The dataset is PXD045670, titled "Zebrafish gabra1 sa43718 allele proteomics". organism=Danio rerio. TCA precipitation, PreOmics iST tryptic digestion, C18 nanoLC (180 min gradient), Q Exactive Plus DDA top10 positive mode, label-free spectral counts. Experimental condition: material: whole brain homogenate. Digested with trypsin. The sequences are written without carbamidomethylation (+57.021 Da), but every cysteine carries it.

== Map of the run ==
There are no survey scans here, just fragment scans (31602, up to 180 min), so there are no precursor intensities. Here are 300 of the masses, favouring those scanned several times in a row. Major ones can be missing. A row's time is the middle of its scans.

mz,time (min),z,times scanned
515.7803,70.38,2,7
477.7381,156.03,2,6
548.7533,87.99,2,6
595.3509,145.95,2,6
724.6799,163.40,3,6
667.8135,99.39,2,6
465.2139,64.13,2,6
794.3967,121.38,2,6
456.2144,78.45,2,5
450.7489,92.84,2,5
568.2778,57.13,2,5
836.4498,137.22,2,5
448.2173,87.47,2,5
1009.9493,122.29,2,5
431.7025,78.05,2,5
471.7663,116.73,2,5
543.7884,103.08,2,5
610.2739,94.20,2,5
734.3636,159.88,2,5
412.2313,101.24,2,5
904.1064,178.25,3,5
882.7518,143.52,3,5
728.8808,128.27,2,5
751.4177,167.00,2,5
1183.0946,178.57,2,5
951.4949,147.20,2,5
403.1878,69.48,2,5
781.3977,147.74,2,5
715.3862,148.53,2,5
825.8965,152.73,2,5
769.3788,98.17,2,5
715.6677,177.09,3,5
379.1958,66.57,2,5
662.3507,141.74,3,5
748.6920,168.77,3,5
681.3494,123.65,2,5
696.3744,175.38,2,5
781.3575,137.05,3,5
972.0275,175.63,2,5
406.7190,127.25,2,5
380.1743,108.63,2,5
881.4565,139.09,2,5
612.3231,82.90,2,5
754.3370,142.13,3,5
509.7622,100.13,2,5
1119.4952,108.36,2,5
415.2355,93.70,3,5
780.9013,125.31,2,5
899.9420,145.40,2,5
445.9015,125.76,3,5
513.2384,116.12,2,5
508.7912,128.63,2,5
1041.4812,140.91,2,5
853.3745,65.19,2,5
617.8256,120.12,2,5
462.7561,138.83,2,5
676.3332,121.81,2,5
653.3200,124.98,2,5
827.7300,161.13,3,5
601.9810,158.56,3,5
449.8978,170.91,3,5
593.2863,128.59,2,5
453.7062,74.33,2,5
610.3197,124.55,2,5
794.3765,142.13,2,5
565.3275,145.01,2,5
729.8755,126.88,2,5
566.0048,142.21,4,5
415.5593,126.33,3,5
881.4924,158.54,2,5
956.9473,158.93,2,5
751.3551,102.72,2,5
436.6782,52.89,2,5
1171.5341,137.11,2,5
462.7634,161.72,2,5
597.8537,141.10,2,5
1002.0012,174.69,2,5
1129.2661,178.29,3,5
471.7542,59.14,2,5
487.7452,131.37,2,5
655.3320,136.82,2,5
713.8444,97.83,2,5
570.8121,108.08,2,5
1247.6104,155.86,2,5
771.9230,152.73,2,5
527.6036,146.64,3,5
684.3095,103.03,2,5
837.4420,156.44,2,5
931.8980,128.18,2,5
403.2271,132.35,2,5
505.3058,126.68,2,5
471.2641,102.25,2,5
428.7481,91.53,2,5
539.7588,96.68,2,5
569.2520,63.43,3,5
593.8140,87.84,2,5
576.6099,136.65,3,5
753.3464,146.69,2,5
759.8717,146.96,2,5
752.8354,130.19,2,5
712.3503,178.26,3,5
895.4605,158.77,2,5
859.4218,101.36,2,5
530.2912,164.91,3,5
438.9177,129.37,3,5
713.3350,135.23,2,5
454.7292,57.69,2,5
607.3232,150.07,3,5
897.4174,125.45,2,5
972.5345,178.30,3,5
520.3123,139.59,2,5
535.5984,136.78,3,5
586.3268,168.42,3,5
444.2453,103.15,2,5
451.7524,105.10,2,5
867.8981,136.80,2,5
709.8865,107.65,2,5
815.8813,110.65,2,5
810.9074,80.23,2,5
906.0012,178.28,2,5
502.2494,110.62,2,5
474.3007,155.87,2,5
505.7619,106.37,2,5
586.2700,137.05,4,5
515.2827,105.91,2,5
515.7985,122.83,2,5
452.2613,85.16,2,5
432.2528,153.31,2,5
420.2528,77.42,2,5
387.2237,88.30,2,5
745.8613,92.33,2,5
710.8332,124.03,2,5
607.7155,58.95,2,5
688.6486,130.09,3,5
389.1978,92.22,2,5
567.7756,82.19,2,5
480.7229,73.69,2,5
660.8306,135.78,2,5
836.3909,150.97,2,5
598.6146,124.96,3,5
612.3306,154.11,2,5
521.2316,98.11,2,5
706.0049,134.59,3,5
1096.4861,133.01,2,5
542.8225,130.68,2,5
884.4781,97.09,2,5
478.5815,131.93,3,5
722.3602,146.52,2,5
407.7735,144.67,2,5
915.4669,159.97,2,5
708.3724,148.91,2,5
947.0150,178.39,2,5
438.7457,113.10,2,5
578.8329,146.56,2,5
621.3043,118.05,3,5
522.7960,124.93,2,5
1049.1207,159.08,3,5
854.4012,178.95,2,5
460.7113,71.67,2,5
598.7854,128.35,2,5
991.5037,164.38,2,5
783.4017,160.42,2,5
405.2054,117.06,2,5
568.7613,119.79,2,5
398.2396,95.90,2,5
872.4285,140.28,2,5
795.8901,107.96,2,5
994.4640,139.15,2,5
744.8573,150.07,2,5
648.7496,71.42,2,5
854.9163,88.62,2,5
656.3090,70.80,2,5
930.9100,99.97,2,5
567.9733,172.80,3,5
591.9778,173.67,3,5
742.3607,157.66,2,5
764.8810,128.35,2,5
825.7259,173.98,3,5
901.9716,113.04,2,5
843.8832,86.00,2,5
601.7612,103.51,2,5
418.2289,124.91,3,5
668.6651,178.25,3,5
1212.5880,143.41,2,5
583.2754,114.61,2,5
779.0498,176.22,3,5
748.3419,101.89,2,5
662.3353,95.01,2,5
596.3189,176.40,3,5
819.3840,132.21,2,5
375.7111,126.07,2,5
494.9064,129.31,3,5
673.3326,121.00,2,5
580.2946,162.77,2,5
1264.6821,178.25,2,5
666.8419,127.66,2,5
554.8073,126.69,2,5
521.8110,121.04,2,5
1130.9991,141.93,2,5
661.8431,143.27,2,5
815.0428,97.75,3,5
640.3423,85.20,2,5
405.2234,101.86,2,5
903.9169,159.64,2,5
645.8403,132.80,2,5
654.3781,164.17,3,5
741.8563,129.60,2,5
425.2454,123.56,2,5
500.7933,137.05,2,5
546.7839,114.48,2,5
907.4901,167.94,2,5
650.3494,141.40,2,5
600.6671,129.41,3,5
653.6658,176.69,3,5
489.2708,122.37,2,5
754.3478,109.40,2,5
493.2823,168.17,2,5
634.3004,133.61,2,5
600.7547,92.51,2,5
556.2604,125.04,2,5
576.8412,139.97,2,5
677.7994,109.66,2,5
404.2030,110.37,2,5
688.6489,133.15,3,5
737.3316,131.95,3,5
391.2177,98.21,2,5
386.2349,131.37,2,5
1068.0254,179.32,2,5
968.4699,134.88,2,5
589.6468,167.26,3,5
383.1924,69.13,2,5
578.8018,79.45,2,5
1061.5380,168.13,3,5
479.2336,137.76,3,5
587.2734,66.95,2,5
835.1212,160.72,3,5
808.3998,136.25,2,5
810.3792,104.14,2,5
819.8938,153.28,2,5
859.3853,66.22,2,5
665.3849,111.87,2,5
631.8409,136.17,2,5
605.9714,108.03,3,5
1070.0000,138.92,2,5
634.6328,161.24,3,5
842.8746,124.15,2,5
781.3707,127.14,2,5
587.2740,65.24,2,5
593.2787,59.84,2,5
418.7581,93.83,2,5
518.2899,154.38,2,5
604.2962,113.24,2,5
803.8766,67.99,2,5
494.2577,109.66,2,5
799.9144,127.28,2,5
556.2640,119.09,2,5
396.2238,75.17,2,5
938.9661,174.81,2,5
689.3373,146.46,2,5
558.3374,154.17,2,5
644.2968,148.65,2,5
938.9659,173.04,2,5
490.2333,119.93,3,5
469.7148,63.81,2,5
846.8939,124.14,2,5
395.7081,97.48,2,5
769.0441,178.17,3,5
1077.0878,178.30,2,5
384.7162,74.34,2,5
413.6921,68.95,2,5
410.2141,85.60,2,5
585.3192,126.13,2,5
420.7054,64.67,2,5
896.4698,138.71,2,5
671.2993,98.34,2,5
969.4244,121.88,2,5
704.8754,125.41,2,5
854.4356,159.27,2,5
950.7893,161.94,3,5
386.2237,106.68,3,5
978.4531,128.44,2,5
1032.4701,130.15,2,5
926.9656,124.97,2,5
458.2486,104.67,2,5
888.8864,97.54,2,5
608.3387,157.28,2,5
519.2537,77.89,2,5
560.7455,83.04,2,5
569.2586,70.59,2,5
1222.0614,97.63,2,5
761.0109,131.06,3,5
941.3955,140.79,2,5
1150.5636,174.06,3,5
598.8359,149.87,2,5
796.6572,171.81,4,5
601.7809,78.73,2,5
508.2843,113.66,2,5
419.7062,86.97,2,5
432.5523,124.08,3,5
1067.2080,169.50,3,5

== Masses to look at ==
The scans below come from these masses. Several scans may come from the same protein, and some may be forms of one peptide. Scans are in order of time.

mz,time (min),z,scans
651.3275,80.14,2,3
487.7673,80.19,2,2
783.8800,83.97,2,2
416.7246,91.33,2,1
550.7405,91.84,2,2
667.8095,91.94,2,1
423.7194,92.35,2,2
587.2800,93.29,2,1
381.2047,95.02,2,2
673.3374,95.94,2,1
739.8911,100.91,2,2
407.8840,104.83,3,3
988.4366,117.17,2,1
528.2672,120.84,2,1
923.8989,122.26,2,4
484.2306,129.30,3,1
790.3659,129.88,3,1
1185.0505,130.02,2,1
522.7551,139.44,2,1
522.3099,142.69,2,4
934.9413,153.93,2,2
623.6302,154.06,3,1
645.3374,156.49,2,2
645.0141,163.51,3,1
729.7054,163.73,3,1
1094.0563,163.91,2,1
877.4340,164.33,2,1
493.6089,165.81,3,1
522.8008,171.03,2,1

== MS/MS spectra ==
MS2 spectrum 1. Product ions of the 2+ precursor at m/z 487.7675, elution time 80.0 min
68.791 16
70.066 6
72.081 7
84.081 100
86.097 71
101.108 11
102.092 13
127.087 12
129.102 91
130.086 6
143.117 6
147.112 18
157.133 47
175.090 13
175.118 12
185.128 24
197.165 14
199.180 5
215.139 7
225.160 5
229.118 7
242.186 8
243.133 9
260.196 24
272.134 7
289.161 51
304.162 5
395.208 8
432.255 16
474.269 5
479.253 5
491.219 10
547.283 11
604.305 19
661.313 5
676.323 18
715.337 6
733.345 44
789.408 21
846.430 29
What it could be:
- KLELSDNR, probability 99%
What each peak is:
mz,ion
175.12,y1 +R
289.16,y2 +N
491.22,y4 +SD
604.31,y5 +L
733.35,y6 +E
846.43,y7 +L
242.19,b2 +KL
272.13,y2-NH3
715.34,y6-H2O
225.16,b2-NH3
101.11,a1
479.25,prec-NH3++
84.08,immonium K-NH3
86.10,immonium L/I

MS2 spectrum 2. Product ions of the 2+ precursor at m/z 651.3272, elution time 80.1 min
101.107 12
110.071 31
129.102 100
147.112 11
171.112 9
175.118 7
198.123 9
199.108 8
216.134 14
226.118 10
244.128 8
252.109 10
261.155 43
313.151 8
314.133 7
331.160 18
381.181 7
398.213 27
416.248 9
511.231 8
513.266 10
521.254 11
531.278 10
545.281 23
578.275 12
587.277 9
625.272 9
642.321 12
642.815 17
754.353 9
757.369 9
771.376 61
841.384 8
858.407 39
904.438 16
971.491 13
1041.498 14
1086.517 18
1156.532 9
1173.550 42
What it could be:
- KSDLSPEFHNK, probability 99%
What each peak is:
mz,ion
147.11,y1 +K
261.16,y2 +N
398.21,y3 +H
545.28,y4 +F
771.38,y6 +PE
858.41,y7 +S
971.49,y8 +L
1086.52,y9 +D
1173.55,y10 +S
587.28,y10++
216.13,b2 +KS
331.16,b3 +D
531.28,b5 +LS
757.37,b7 +PE
904.44,b8 +F
1041.50,b9 +H
521.25,b9++
578.28,b10++ +N
129.10,y1-H2O
244.13,y2-NH3
754.35,y6-NH3
841.38,y7-NH3
1156.53,y10-NH3
198.12,b2-H2O
199.11,b2-NH3
313.15,b3-H2O
314.13,b3-NH3
513.27,b5-H2O
101.11,a1
642.32,prec-H2O++
642.82,prec-NH3++
252.11,HN internal
511.23,PEFH internal
625.27,PEFHN internal
110.07,immonium H

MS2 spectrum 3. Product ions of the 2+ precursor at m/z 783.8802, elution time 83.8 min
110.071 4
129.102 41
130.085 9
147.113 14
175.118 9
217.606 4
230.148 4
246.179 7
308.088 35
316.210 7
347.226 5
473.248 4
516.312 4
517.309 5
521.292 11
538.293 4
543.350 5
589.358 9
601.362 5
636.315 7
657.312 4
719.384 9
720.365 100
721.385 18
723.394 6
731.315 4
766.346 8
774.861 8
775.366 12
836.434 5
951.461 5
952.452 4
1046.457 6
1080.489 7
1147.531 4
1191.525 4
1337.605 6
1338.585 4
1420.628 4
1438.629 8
What it could be:
- KTEQEDSLDSSTVK, probability 99%
What each peak is:
mz,ion
147.11,y1 +K
246.18,y2 +V
347.23,y3 +T
521.29,y5 +SS
636.32,y6 +D
836.43,y8 +SL
951.46,y9 +D
1080.49,y10 +E
1337.61,y12 +EQ
1438.63,y13 +T
230.15,b2 +KT
731.32,b6
1046.46,b9 +SLD
1420.63,b13
129.10,y1-H2O
130.09,y1-NH3
1191.53,y11-NH3
774.86,prec-H2O++
775.37,prec-NH3++

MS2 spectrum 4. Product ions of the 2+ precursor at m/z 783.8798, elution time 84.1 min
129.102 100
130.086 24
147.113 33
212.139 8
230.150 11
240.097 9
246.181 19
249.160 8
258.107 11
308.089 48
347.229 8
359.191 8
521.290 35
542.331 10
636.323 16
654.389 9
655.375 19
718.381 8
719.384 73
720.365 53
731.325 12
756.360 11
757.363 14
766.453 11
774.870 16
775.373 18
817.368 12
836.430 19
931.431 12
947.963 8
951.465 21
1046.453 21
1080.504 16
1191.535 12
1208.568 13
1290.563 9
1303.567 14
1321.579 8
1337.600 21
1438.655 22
Same precursor as scan 3 and at about the same time. Recurring here: scan 3's y3, y5, y6, y8, y9, y10, y12 and y13.
What it could be:
- KTEQEDSLDSSTVK, probability 99%
What each peak is:
mz,ion
147.11,y1 +K
246.18,y2 +V
347.23,y3 +T
521.29,y5 +SS
636.32,y6 +D
836.43,y8 +SL
951.47,y9 +D
1080.50,y10 +E
1208.57,y11 +Q
1337.60,y12 +E
1438.66,y13 +T
230.15,b2 +KT
359.19,b3 +E
731.33,b6 +QED
931.43,b8 +SL
1046.45,b9 +D
1321.58,b12 +SST
129.10,y1-H2O
130.09,y1-NH3
1191.54,y11-NH3
212.14,b2-H2O
1303.57,b12-H2O
774.87,prec-H2O++
775.37,prec-NH3++
240.10,EQ-H2O internal
258.11,EQ internal

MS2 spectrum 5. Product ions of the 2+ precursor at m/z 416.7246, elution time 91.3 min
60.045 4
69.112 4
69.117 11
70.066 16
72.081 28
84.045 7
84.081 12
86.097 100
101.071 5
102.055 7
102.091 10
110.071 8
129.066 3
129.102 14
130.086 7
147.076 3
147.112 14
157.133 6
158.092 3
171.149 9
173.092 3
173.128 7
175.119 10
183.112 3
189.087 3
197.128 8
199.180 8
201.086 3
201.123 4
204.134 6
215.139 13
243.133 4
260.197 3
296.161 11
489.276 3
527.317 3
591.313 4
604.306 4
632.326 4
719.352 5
What it could be:
- ISEENIK, probability 25%
- TSPISAEK, probability 5%
- something unlisted, probability 70%
What each peak is for the leading candidate:
mz,ion
147.11,y1 +K
260.20,y2 +I
632.33,y5 +EEN
719.35,y6 +S
201.12,b2 +IS
129.10,y1-H2O
130.09,y1-NH3
183.11,b2-H2O
173.13,a2
60.05,immonium S
84.05,immonium E-H2O
84.08,immonium K-NH3
86.10,immonium L/I
102.06,immonium E

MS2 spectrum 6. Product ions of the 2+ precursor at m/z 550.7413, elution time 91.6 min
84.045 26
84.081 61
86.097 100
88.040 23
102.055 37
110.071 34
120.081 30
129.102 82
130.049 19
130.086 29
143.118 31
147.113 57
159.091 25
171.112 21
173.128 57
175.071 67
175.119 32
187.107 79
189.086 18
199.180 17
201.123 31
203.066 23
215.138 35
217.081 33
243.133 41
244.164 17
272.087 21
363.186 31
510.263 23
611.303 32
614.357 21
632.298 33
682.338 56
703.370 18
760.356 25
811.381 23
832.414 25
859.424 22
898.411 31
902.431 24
What it could be:
- DSSEATFSEK, probability 99%
What each peak is:
mz,ion
147.11,y1 +K
363.19,y3 +SE
611.30,y5 +TF
682.34,y6 +A
811.38,y7 +E
898.41,y8 +S
203.07,b2 +DS
129.10,y1-H2O
130.09,y1-NH3
272.09,b3-H2O
88.04,a1
175.07,a2
84.05,immonium E-H2O
84.08,immonium K-NH3
102.06,immonium E
120.08,immonium F

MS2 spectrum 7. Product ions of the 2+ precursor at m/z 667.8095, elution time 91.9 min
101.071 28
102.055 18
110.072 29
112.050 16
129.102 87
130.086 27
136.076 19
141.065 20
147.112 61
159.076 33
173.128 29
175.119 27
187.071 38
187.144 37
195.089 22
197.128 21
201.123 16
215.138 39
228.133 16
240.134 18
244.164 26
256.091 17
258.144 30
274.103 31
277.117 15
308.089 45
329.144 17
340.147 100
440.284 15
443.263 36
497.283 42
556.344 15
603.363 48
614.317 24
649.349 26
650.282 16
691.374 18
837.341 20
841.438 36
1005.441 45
What it could be:
- ELDSVDGQTNEK, probability 60%
- TLNPAATDSQCR as its M+1 isotope, probability 10%
- something unlisted, probability 30%
What each peak is for the leading candidate:
mz,ion
147.11,y1 +K
129.10,y1-H2O
130.09,y1-NH3
258.14,y2-H2O
340.15,b3-H2O
102.06,a1
215.14,a2
101.07,immonium Q

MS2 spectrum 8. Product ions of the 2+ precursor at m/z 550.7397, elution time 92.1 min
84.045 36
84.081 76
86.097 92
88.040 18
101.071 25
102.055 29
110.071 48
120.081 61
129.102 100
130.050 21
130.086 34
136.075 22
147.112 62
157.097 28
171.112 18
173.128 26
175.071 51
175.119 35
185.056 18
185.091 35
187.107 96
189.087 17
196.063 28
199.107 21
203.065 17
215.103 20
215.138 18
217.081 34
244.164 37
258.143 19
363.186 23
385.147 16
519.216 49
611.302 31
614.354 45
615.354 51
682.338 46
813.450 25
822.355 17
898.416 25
Same precursor as scan 6 and at about the same time. Shared peaks include that scan's b2, y1, y3, y5, y6 and y8.
What it could be:
- DSSEATFSEK, probability 99%
What each peak is:
mz,ion
147.11,y1 +K
363.19,y3 +SE
611.30,y5 +TF
682.34,y6 +A
898.42,y8 +SE
203.07,b2 +DS
129.10,y1-H2O
130.09,y1-NH3
258.14,y2-H2O
185.06,b2-H2O
88.04,a1
175.07,a2
84.05,immonium E-H2O
84.08,immonium K-NH3
102.06,immonium E
120.08,immonium F

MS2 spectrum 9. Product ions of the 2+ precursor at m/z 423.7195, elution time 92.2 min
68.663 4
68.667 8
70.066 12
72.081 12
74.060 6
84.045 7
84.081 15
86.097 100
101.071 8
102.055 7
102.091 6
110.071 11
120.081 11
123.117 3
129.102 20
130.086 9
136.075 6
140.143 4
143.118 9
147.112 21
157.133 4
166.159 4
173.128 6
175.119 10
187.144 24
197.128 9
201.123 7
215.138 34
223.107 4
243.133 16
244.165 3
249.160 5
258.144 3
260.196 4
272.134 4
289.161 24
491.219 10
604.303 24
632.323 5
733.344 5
Relative to scan 1, this peptide measures about 128.10 Da lighter. The peaks in common include that scan's y1, y2, y4, y5 and y6.
What it could be:
- LELSDNR, probability 98%
What each peak is:
mz,ion
175.12,y1 +R
289.16,y2 +N
491.22,y4 +SD
604.30,y5 +L
733.34,y6 +E
243.13,b2 +LE
272.13,y2-NH3
215.14,a2
173.13,LS-CO internal
201.12,LS internal
84.05,immonium E-H2O
86.10,immonium L/I
102.06,immonium E

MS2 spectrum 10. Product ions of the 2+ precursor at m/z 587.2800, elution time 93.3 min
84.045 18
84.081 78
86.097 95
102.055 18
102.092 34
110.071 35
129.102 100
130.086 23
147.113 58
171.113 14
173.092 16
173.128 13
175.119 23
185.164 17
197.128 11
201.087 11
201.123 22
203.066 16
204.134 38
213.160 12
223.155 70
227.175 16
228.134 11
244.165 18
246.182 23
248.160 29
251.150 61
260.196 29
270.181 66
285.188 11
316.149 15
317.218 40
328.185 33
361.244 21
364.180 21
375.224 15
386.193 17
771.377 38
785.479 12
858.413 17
Compared with scan 2, the neutral mass is about 128.09 Da lighter. Shared peaks include scan 2's y1, y6 and y7. Shifted by that mass: that scan's b3 to 203.07 (b2 here).
What it could be:
- SDLSPEFHNK, probability 90%
What each peak is:
mz,ion
147.11,y1 +K
771.38,y6
386.19,y6++
858.41,y7 +S
203.07,b2 +SD
316.15,b3 +L
129.10,y1-H2O
130.09,y1-NH3
84.05,immonium E-H2O
84.08,immonium K-NH3
86.10,immonium L/I
102.06,immonium E
110.07,immonium H

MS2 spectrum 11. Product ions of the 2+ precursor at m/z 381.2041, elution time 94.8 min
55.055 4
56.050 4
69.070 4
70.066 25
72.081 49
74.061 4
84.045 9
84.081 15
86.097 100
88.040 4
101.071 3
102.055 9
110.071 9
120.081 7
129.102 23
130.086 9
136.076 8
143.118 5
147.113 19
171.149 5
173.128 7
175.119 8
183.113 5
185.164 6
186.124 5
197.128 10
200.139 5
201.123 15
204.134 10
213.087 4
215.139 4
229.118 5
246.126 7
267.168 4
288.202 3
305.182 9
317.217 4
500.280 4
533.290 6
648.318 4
What it could be:
- IDLDTGK, probability 99%
What each peak is:
mz,ion
147.11,y1 +K
204.13,y2 +G
305.18,y3 +T
533.29,y5 +LD
648.32,y6 +D
229.12,b2 +ID
129.10,y1-H2O
130.09,y1-NH3
186.12,y2-H2O
201.12,a2
74.06,immonium T
84.08,immonium K-NH3
86.10,immonium L/I
88.04,immonium D

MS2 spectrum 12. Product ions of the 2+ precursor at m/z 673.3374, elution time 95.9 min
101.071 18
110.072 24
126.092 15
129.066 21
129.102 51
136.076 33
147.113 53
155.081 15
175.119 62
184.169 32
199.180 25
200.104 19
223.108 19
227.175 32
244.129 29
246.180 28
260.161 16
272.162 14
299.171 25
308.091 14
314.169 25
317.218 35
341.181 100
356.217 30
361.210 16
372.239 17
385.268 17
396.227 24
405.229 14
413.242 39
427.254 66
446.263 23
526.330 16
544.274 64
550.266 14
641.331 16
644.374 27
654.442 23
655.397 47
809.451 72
What it could be:
- GAASSYPVESHIK, probability 90%
What each peak is:
mz,ion
147.11,y1 +K
809.45,y7
405.23,y7++
129.07,b2 +GA
200.10,b3 +A
129.10,y1-H2O
396.23,y7-H2O++
101.07,a2
550.27,PVESH internal
110.07,immonium H
136.08,immonium Y

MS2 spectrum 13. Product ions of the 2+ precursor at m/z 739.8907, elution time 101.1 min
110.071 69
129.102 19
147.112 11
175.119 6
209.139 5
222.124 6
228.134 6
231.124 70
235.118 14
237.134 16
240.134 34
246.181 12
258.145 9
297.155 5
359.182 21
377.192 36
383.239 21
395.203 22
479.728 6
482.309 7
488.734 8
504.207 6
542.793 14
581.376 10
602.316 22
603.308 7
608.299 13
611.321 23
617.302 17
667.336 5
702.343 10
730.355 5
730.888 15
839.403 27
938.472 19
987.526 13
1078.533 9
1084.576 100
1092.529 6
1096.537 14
What it could be:
- EKHPGSFDVVHVK, probability 99%
What each peak is:
mz,ion
147.11,y1 +K
246.18,y2 +V
383.24,y3 +H
482.31,y4 +V
581.38,y5 +V
987.53,y9
1084.58,y10 +P
542.79,y10++
611.32,y11++ +H
258.15,b2 +EK
395.20,b3 +H
1096.54,b10
617.30,b11++ +H
129.10,y1-H2O
602.32,y11-H2O++
240.13,b2-H2O
377.19,b3-H2O
1078.53,b10-H2O
608.30,b11-H2O++
730.89,prec-H2O++
209.14,VH-CO internal
235.12,HP internal
237.13,VH internal
504.21,PGSFD internal
110.07,immonium H

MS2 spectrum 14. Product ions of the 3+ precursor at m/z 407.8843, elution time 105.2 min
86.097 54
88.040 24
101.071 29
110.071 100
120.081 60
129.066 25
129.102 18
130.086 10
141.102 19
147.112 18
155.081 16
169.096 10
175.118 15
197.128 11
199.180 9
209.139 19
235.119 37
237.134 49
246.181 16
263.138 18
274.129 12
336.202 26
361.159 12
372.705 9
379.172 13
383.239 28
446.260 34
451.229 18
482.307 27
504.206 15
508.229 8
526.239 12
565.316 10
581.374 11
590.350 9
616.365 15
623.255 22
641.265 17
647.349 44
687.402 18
Against scan 13, this peptide measures about 257.14 Da lighter. Shared peaks include that scan's y1, y2, y3, y4 and y5.
What it could be:
- HPGSFDVVHVK, probability 99%
What each peak is:
mz,ion
147.11,y1 +K
246.18,y2 +V
383.24,y3 +H
482.31,y4 +V
581.37,y5 +V
235.12,b2 +HP
379.17,b4 +GS
526.24,b5 +F
641.27,b6 +D
129.10,y1-H2O
130.09,y1-NH3
274.13,b3-H2O
361.16,b4-H2O
508.23,b5-H2O
623.26,b6-H2O
155.08,PG internal
209.14,VH-CO internal
237.13,VH internal
336.20,VVH internal
451.23,DVVH internal
504.21,PGSFD internal
88.04,immonium D
110.07,immonium H
120.08,immonium F

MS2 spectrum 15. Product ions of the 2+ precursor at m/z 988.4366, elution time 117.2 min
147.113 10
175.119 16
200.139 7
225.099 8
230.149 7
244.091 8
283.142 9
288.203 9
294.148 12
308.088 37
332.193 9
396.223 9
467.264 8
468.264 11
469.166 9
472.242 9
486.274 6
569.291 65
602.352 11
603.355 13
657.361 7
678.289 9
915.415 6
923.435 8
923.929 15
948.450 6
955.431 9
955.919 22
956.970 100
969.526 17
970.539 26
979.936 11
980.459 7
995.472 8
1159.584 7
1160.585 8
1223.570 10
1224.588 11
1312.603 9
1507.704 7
What it could be:
- DEHSPVNDSPFSSSSGQAK, probability 60%
- something unlisted, probability 40%
What each peak is:
mz,ion
147.11,y1 +K
995.47,y10
1507.70,y15
469.17,b4
200.14,y2-H2O
472.24,y5-H2O
979.94,prec-NH3++

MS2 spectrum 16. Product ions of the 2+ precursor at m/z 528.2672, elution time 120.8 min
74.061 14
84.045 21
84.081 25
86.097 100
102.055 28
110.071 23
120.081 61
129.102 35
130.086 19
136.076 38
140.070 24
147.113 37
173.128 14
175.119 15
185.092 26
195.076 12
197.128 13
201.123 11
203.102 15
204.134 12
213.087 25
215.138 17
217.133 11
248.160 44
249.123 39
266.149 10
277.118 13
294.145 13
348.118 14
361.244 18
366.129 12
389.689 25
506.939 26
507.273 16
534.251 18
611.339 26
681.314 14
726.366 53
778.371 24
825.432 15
What it could be:
- ETVDSYLTK, probability 99%
What each peak is:
mz,ion
147.11,y1 +K
248.16,y2 +T
361.24,y3 +L
611.34,y5 +SY
726.37,y6 +D
825.43,y7 +V
129.10,y1-H2O
130.09,y1-NH3
213.09,b2-H2O
102.06,a1
203.10,a2
173.13,TV-CO internal
197.13,LT-H2O internal
201.12,TV internal
215.14,LT internal
348.12,DSY-H2O internal
366.13,DSY internal
74.06,immonium T
84.05,immonium E-H2O
84.08,immonium K-NH3
86.10,immonium L/I
136.08,immonium Y

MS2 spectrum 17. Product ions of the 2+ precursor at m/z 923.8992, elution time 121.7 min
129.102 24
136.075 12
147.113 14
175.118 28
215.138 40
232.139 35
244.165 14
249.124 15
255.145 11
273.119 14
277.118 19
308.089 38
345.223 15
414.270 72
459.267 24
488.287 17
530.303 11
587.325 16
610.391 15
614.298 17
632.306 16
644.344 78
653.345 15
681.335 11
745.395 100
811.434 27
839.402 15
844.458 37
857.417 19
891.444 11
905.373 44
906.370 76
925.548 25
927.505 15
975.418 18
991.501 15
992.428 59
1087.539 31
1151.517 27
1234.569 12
What it could be:
- FETGNM[+15.9949]CM[+15.9949]VTGGANLGR, probability 99%
What each peak is:
mz,ion
175.12,y1 +R
232.14,y2 +G
345.22,y3 +L
459.27,y4 +N
530.30,y5 +A
587.33,y6 +G
644.34,y7 +G
745.40,y8 +T
844.46,y9 +V
991.50,y10 +M[+15.9949]
1151.52,y11 +C
277.12,b2 +FE
1234.57,y12-CH4SO
249.12,a2
273.12,TGN internal

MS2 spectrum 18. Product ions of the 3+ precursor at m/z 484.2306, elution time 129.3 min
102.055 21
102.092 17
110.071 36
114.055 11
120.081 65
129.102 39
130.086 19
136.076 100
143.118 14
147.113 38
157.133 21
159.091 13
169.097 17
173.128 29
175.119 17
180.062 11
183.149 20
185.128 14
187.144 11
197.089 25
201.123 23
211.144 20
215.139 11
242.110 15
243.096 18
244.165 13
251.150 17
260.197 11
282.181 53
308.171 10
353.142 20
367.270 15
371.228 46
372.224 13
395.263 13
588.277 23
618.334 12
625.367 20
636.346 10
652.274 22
What it could be:
- IHGLNTYGDWM[+15.9949]K, probability 90%
What each peak is:
mz,ion
147.11,y1 +K
652.27,y5
251.15,b2 +IH
308.17,b3 +G
636.35,b6 +LNT
129.10,y1-H2O
130.09,y1-NH3
588.28,y5-CH4SO
618.33,b6-H2O
110.07,immonium H
136.08,immonium Y
159.09,immonium W

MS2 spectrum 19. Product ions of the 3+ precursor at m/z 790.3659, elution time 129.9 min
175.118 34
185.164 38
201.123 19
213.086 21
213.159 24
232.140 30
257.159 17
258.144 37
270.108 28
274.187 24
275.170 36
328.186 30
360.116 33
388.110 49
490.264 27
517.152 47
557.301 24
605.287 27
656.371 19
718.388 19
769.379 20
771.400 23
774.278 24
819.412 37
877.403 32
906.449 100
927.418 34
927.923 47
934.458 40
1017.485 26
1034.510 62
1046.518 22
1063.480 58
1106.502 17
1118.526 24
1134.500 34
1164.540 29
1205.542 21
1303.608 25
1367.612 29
What it could be:
- ITDRFEDEGAATEYDHTTGLK, probability 90%
What each peak is:
mz,ion
656.37,y6
771.40,y7 +D
934.46,y8 +Y
1164.54,y10 +TE
877.40,b7
1063.48,b9 +EG
1134.50,b10 +A
1205.54,b11 +A
201.12,y4-NH3++
1106.50,a10

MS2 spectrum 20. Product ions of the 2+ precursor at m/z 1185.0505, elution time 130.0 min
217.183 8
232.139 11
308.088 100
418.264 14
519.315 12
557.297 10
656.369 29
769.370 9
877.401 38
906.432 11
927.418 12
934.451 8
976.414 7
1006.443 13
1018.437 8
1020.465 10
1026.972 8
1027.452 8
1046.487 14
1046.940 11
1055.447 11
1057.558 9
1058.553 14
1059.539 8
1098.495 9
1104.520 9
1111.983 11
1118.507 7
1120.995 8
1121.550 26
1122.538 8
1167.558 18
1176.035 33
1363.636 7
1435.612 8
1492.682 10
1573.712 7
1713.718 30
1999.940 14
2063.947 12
Same neutral mass as scan 19, at another charge and at about the same time. Recurring here: scan 19's b7, y6 and y8.
What it could be:
- ITDRFEDEGAATEYDHTTGLK, probability 90%
What each peak is:
mz,ion
418.26,y4
519.32,y5 +T
656.37,y6 +H
934.45,y8 +YD
1363.64,y13
1492.68,y14 +E
1020.47,y18++
877.40,b7
1006.44,b8 +E
1435.61,b13
1713.72,b15 +YD
976.41,b17++ +HT
1055.45,b19++ +TG
1111.98,b20++ +L
1046.94,b19-NH3++
1176.04,prec-H2O++

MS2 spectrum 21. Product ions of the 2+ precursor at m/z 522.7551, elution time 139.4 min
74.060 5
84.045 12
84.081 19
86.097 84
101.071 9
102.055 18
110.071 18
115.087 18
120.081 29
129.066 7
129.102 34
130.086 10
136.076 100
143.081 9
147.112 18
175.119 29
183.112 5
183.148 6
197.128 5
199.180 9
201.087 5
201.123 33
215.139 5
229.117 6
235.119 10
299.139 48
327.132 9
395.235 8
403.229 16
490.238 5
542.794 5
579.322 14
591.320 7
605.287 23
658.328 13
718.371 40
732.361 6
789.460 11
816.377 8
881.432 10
What it could be:
- YYLSDLDR, probability 99%
What each peak is:
mz,ion
175.12,y1 +R
403.23,y3 +LD
605.29,y5 +SD
718.37,y6 +L
881.43,y7 +Y
327.13,b2 +YY
299.14,a2
183.11,LS-H2O internal
201.12,LS internal
229.12,DL internal
86.10,immonium L/I
136.08,immonium Y

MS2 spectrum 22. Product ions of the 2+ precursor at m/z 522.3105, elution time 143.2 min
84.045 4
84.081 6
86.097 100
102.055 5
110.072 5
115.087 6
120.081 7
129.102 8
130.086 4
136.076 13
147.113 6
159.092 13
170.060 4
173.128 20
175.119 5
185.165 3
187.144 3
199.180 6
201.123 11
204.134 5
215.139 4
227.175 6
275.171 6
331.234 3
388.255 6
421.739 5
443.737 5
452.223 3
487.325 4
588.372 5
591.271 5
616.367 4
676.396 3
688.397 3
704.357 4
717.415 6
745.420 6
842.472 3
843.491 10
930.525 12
What it could be:
- ISGGLEVLAGK, probability 99%
What each peak is:
mz,ion
147.11,y1 +K
204.13,y2 +G
275.17,y3 +A
388.26,y4 +L
487.33,y5 +V
616.37,y6 +E
843.49,y9 +GGL
930.53,y10 +S
201.12,b2 +IS
129.10,y1-H2O
130.09,y1-NH3
173.13,a2
84.05,immonium E-H2O
84.08,immonium K-NH3
86.10,immonium L/I
102.06,immonium E

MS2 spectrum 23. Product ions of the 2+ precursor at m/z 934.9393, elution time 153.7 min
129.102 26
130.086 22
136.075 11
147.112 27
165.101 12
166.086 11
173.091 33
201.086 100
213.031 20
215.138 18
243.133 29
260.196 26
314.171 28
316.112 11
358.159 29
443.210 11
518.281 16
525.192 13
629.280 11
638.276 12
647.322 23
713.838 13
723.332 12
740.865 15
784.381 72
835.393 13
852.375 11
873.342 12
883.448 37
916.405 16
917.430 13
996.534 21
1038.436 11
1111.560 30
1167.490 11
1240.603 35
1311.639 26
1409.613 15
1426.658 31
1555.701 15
What it could be:
- AELEDAEDIVHEEELK, probability 99%
What each peak is:
mz,ion
147.11,y1 +K
260.20,y2 +L
518.28,y4 +EE
647.32,y5 +E
784.38,y6 +H
883.45,y7 +V
996.53,y8 +I
1111.56,y9 +D
1240.60,y10 +E
1311.64,y11 +A
1426.66,y12 +D
713.84,y12++
1555.70,y13 +E
201.09,b2 +AE
314.17,b3 +L
443.21,b4 +E
629.28,b6 +DA
873.34,b8 +ED
129.10,y1-H2O
130.09,y1-NH3
173.09,a2
215.14,EL-CO internal
243.13,EL internal
316.11,EDA internal
358.16,LED internal
525.19,HEEE internal

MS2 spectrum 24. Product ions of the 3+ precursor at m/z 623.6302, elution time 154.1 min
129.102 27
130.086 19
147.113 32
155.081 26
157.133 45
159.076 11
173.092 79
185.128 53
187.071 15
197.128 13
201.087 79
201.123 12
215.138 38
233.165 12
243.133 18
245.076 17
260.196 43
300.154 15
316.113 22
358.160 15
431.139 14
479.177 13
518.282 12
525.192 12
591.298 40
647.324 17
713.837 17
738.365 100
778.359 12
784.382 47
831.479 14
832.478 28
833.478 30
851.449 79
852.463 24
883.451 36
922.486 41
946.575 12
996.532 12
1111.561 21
The same neutral mass as scan 23, in a different charge state and at about the same time. Recurring here: scan 23's y2, y4, y5, y6, y7, y8, y9 and y12++.
What it could be:
- AELEDAEDIVHEEELK, probability 99%
What each peak is:
mz,ion
147.11,y1 +K
260.20,y2 +L
518.28,y4 +EE
647.32,y5 +E
784.38,y6 +H
883.45,y7 +V
996.53,y8 +I
1111.56,y9 +D
713.84,y12++ +DAE
778.36,y13++ +E
201.09,b2 +AE
129.10,y1-H2O
130.09,y1-NH3
173.09,a2
316.11,EDA internal
358.16,LED internal
431.14,DAED internal
525.19,HEEE internal

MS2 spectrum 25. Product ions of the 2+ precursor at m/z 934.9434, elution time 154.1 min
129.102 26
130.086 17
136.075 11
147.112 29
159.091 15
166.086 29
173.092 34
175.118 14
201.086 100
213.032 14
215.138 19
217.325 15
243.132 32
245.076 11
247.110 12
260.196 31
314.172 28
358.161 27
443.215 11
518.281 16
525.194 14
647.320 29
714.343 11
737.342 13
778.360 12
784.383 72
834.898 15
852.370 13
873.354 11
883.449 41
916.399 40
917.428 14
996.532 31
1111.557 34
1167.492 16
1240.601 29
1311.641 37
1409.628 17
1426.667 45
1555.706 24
Same neutral mass as scan 24, in a different charge state and at about the same time. Recurring here: that scan's y2, y4, y5, y6, y7, y8, y9 and y13++.
What it could be:
- AELEDAEDIVHEEELK, probability 99%
What each peak is:
mz,ion
147.11,y1 +K
260.20,y2 +L
518.28,y4 +EE
647.32,y5 +E
784.38,y6 +H
883.45,y7 +V
996.53,y8 +I
1111.56,y9 +D
1240.60,y10 +E
1311.64,y11 +A
1426.67,y12 +D
1555.71,y13 +E
778.36,y13++
834.90,y14++ +L
201.09,b2 +AE
314.17,b3 +L
443.22,b4 +E
129.10,y1-H2O
130.09,y1-NH3
1409.63,y12-NH3
173.09,a2
215.14,EL-CO internal
243.13,EL internal
245.08,ED internal
358.16,LED internal
525.19,HEEE internal

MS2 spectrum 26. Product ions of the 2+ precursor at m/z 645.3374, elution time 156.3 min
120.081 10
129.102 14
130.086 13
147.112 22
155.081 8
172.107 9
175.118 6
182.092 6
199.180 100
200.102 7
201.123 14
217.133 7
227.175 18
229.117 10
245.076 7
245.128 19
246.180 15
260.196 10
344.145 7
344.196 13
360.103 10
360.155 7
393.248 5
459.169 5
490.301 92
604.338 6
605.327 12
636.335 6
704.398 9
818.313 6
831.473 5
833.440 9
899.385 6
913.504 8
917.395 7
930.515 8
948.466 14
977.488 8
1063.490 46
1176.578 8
What it could be:
- IIDDEVDPFVK, probability 99%
What each peak is:
mz,ion
147.11,y1 +K
246.18,y2 +V
393.25,y3 +F
490.30,y4 +P
605.33,y5 +D
704.40,y6 +V
833.44,y7 +E
948.47,y8 +D
1063.49,y9 +D
1176.58,y10 +I
227.18,b2 +II
129.10,y1-H2O
130.09,y1-NH3
199.18,a2
201.12,ID-CO internal
217.13,PF-CO internal
229.12,ID internal
245.08,DE internal
245.13,PF internal
344.15,IDD internal
344.20,PFV internal
360.10,DDE internal
360.16,DPF internal
459.17,DDEV internal
120.08,immonium F

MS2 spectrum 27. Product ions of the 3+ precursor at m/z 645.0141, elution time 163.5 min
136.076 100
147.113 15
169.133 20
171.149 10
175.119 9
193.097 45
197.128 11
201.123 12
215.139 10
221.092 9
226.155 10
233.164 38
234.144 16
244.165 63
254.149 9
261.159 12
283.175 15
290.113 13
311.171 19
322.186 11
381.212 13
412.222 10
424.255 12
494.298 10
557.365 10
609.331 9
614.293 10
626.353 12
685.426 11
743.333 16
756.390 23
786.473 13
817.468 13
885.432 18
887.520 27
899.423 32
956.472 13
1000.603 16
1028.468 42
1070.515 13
What it could be:
- GSYSDIGGPVITTQVTIPK, probability 90%
What each peak is:
mz,ion
147.11,y1 +K
244.17,y2 +P
557.37,y5 +VTI
685.43,y6 +Q
786.47,y7 +T
887.52,y8 +T
1000.60,y9 +I
226.16,y2-H2O
290.11,b3-H2O
254.15,GPV internal
311.17,GGPV internal
136.08,immonium Y
Likely interfering peptide: GYNAEFDLFSK (2+), giving b2 221.09, y2 234.14, y3 381.21, y4 494.30, y6 756.39, y7 885.43, y8 956.47, y9 1070.52

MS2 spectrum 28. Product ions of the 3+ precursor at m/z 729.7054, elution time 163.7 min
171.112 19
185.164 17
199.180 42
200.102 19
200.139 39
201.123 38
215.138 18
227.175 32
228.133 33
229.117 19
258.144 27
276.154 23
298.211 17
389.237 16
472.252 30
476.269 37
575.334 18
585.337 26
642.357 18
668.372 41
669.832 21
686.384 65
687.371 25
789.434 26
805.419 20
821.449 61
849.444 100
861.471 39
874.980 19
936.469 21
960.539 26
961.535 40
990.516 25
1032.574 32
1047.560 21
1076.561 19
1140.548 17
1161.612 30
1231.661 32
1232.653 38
What it could be:
- VRTDITYPTGFM[+15.9949]DVVSIEK, probability 99%
What each peak is:
mz,ion
276.15,y2 +EK
389.24,y3 +I
476.27,y4 +S
575.33,y5 +V
789.43,y7 +DV
936.47,y8 +M[+15.9949]
1140.55,y10 +GF
669.83,y12++ +PT
472.25,b4
585.34,b5 +I
686.38,b6 +T
849.44,b7 +Y
1047.56,b9 +PT
258.14,y2-H2O
1076.56,y10-CH4SO
668.37,b6-H2O
821.45,a7
201.12,SI internal
215.14,IT internal
229.12,DI internal

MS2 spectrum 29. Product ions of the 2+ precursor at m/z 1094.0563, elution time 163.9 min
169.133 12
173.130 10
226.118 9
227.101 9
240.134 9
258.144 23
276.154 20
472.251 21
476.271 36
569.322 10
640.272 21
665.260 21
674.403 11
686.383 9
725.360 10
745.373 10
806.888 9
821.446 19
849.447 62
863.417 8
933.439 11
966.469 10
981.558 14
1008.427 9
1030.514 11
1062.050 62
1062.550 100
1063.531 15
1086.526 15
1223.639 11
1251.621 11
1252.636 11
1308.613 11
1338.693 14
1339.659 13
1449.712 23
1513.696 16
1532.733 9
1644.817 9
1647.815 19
The same neutral mass as scan 28, at another charge and at about the same time. The peaks in common include that scan's b4, b6, b7, y2 and y4.
What it could be:
- VRTDITYPTGFM[+15.9949]DVVSIEK, probability 99%
What each peak is:
mz,ion
276.15,y2 +EK
476.27,y4 +SI
674.40,y6 +VV
966.47,y17++
472.25,b4
686.38,b6 +IT
849.45,b7 +Y
1251.62,b11
1513.70,b13 +M[+15.9949]D
806.89,b14++ +V
258.14,y2-H2O
1030.51,b9-NH3
821.45,a7
1223.64,a11
1062.05,prec-CH4SO++
665.26,PTGFM[+15.9949]D internal
1062.55,prec-CH4SO++ 13C

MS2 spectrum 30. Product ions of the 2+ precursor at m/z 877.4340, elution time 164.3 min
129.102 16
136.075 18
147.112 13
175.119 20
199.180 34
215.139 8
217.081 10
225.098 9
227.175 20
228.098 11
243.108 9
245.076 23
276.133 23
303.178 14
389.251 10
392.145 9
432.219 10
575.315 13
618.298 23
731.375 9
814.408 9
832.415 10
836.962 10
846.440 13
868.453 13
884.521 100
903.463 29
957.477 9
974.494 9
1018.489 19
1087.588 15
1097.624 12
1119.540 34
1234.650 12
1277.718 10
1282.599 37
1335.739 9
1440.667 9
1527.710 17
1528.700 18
What it could be:
- DEFQFLQAQYHSLK, probability 99%
What each peak is:
mz,ion
147.11,y1 +K
846.44,y7
974.49,y8 +Q
1087.59,y9 +L
1234.65,y10 +F
245.08,b2 +DE
392.15,b3 +F
129.10,y1-H2O
957.48,y8-NH3
217.08,a2
136.08,immonium Y

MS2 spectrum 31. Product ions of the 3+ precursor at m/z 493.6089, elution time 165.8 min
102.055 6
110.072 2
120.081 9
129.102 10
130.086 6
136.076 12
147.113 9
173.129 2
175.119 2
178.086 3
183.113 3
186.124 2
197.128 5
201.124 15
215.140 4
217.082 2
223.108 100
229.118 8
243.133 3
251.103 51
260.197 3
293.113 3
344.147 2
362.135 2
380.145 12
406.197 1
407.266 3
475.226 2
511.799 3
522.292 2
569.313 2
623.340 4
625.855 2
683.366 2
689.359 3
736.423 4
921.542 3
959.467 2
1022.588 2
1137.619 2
Compared with scan 11, this peptide measures about 717.41 Da heavier. The peaks in common include that scan's b2 and y1. Moved by the same mass: that scan's y2 to 921.54 (y8 here), y3 to 1022.59 (y9 here).
What it could be:
- IDLDTGKITDFIK, probability 99%
What each peak is:
mz,ion
147.11,y1 +K
260.20,y2 +I
407.27,y3 +F
522.29,y4 +D
623.34,y5 +T
736.42,y6 +I
921.54,y8 +GK
1022.59,y9 +T
511.80,y9++
1137.62,y10 +D
569.31,y10++
625.86,y11++ +L
683.37,y12++ +D
229.12,b2 +ID
129.10,y1-H2O
130.09,y1-NH3
201.12,a2
344.15,DLD internal
120.08,immonium F

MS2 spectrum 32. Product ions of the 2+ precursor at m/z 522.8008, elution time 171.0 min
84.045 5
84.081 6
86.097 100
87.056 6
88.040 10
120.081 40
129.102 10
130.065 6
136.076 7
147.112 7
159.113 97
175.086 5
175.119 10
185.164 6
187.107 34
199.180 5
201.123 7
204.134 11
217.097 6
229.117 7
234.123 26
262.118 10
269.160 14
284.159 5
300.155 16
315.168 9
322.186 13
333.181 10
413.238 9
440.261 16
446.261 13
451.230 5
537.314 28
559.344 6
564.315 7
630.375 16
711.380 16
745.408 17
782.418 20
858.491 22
What it could be:
- SVLDALLEGK, probability 99%
What each peak is:
mz,ion
147.11,y1 +K
204.13,y2 +G
446.26,y4 +LE
559.34,y5 +L
630.38,y6 +A
745.41,y7 +D
858.49,y8 +L
187.11,b2 +SV
129.10,y1-H2O
315.17,y3-H2O
159.11,a2
201.12,LD-CO internal
229.12,LD internal
300.16,LDA internal
413.24,LDAL internal
84.05,immonium E-H2O
84.08,immonium K-NH3
86.10,immonium L/I
88.04,immonium D
Likely interfering peptide: NFAFLEFR (2+), giving y1 175.12, b2 262.12, y2 322.19, y3 451.23, y4 564.32, y5 711.38, y6 782.42

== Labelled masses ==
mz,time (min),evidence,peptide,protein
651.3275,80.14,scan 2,KSDLSPEFHNK,cox7b
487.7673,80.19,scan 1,KLELSDNR,anp32a
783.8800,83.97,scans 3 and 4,KTEQEDSLDSSTVK,map1aa
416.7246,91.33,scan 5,ISEENIK (only a guess),-
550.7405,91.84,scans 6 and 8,DSSEATFSEK,map1aa
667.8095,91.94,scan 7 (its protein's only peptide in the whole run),ELDSVDGQTNEK (uncertain),"znf770, if the peptide is right (rests on one peptide)"
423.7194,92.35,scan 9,LELSDNR,anp32a
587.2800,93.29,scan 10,SDLSPEFHNK,cox7b
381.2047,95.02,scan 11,IDLDTGK,rps4x
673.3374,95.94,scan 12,GAASSYPVESHIK,map1aa
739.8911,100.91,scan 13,EKHPGSFDVVHVK,rps4x
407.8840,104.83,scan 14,HPGSFDVVHVK,rps4x
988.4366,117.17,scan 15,DEHSPVNDSPFSSSSGQAK (uncertain),"map1aa, if the peptide is right"
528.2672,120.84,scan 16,ETVDSYLTK,map1aa
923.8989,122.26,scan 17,FETGNM[+15.9949]CM[+15.9949]VTGGANLGR,rps4x
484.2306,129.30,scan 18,IHGLNTYGDWM[+15.9949]K,map1aa
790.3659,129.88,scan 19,ITDRFEDEGAATEYDHTTGLK,map1aa
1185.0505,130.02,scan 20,ITDRFEDEGAATEYDHTTGLK,map1aa
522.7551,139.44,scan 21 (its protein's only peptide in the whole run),YYLSDLDR,gna11b (rests on one peptide)
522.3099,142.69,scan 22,ISGGLEVLAGK,anp32a
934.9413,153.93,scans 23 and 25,AELEDAEDIVHEEELK,map1aa
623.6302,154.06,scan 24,AELEDAEDIVHEEELK,map1aa
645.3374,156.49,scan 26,IIDDEVDPFVK,map1aa
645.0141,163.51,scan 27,GSYSDIGGPVITTQVTIPK,hnrpkl
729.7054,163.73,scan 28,VRTDITYPTGFM[+15.9949]DVVSIEK,rps4x
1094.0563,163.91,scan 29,VRTDITYPTGFM[+15.9949]DVVSIEK,rps4x
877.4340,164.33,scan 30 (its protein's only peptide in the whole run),DEFQFLQAQYHSLK,tle3a (or a close relative) (rests on one peptide)
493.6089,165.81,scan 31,IDLDTGKITDFIK,rps4x
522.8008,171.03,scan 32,SVLDALLEGK,map1aa

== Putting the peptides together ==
- Scans 1, 9 and 22: 3 peptides of Acidic leucine-rich nuclear phosphoprotein 32 family member A (anp32a, Q7ZUP0). These scans cover residues 68-86 of its 254 residues.
- Scans 2 and 10: 2 peptides of Cytochrome c oxidase subunit 7B, mitochondrial (cox7b, B3DJA6). These scans cover residues 58-68 of its 111 residues.
- Scans 3, 4, 6, 8, 12, 16, 18, 19, 20, 23, 24, 25, 26 and 32: 9 peptides of Microtubule-associated protein 1A isoform X1 (map1aa, A0A8M1QUZ1). These scans cover residues 296-307, 762-782, 814-829, 1219-1227, 1238-1248, 1462-1475, 1505-1514, 1685-1697 and 2476-2485 of its 2544 residues. Scan 15 may belong here too.
- Scans 11, 13, 14, 17, 28, 29 and 31: 6 peptides of Small ribosomal subunit protein eS4 (rps4x, Q642H9). These scans cover residues 76-94, 162-191 and 199-211 of its 263 residues.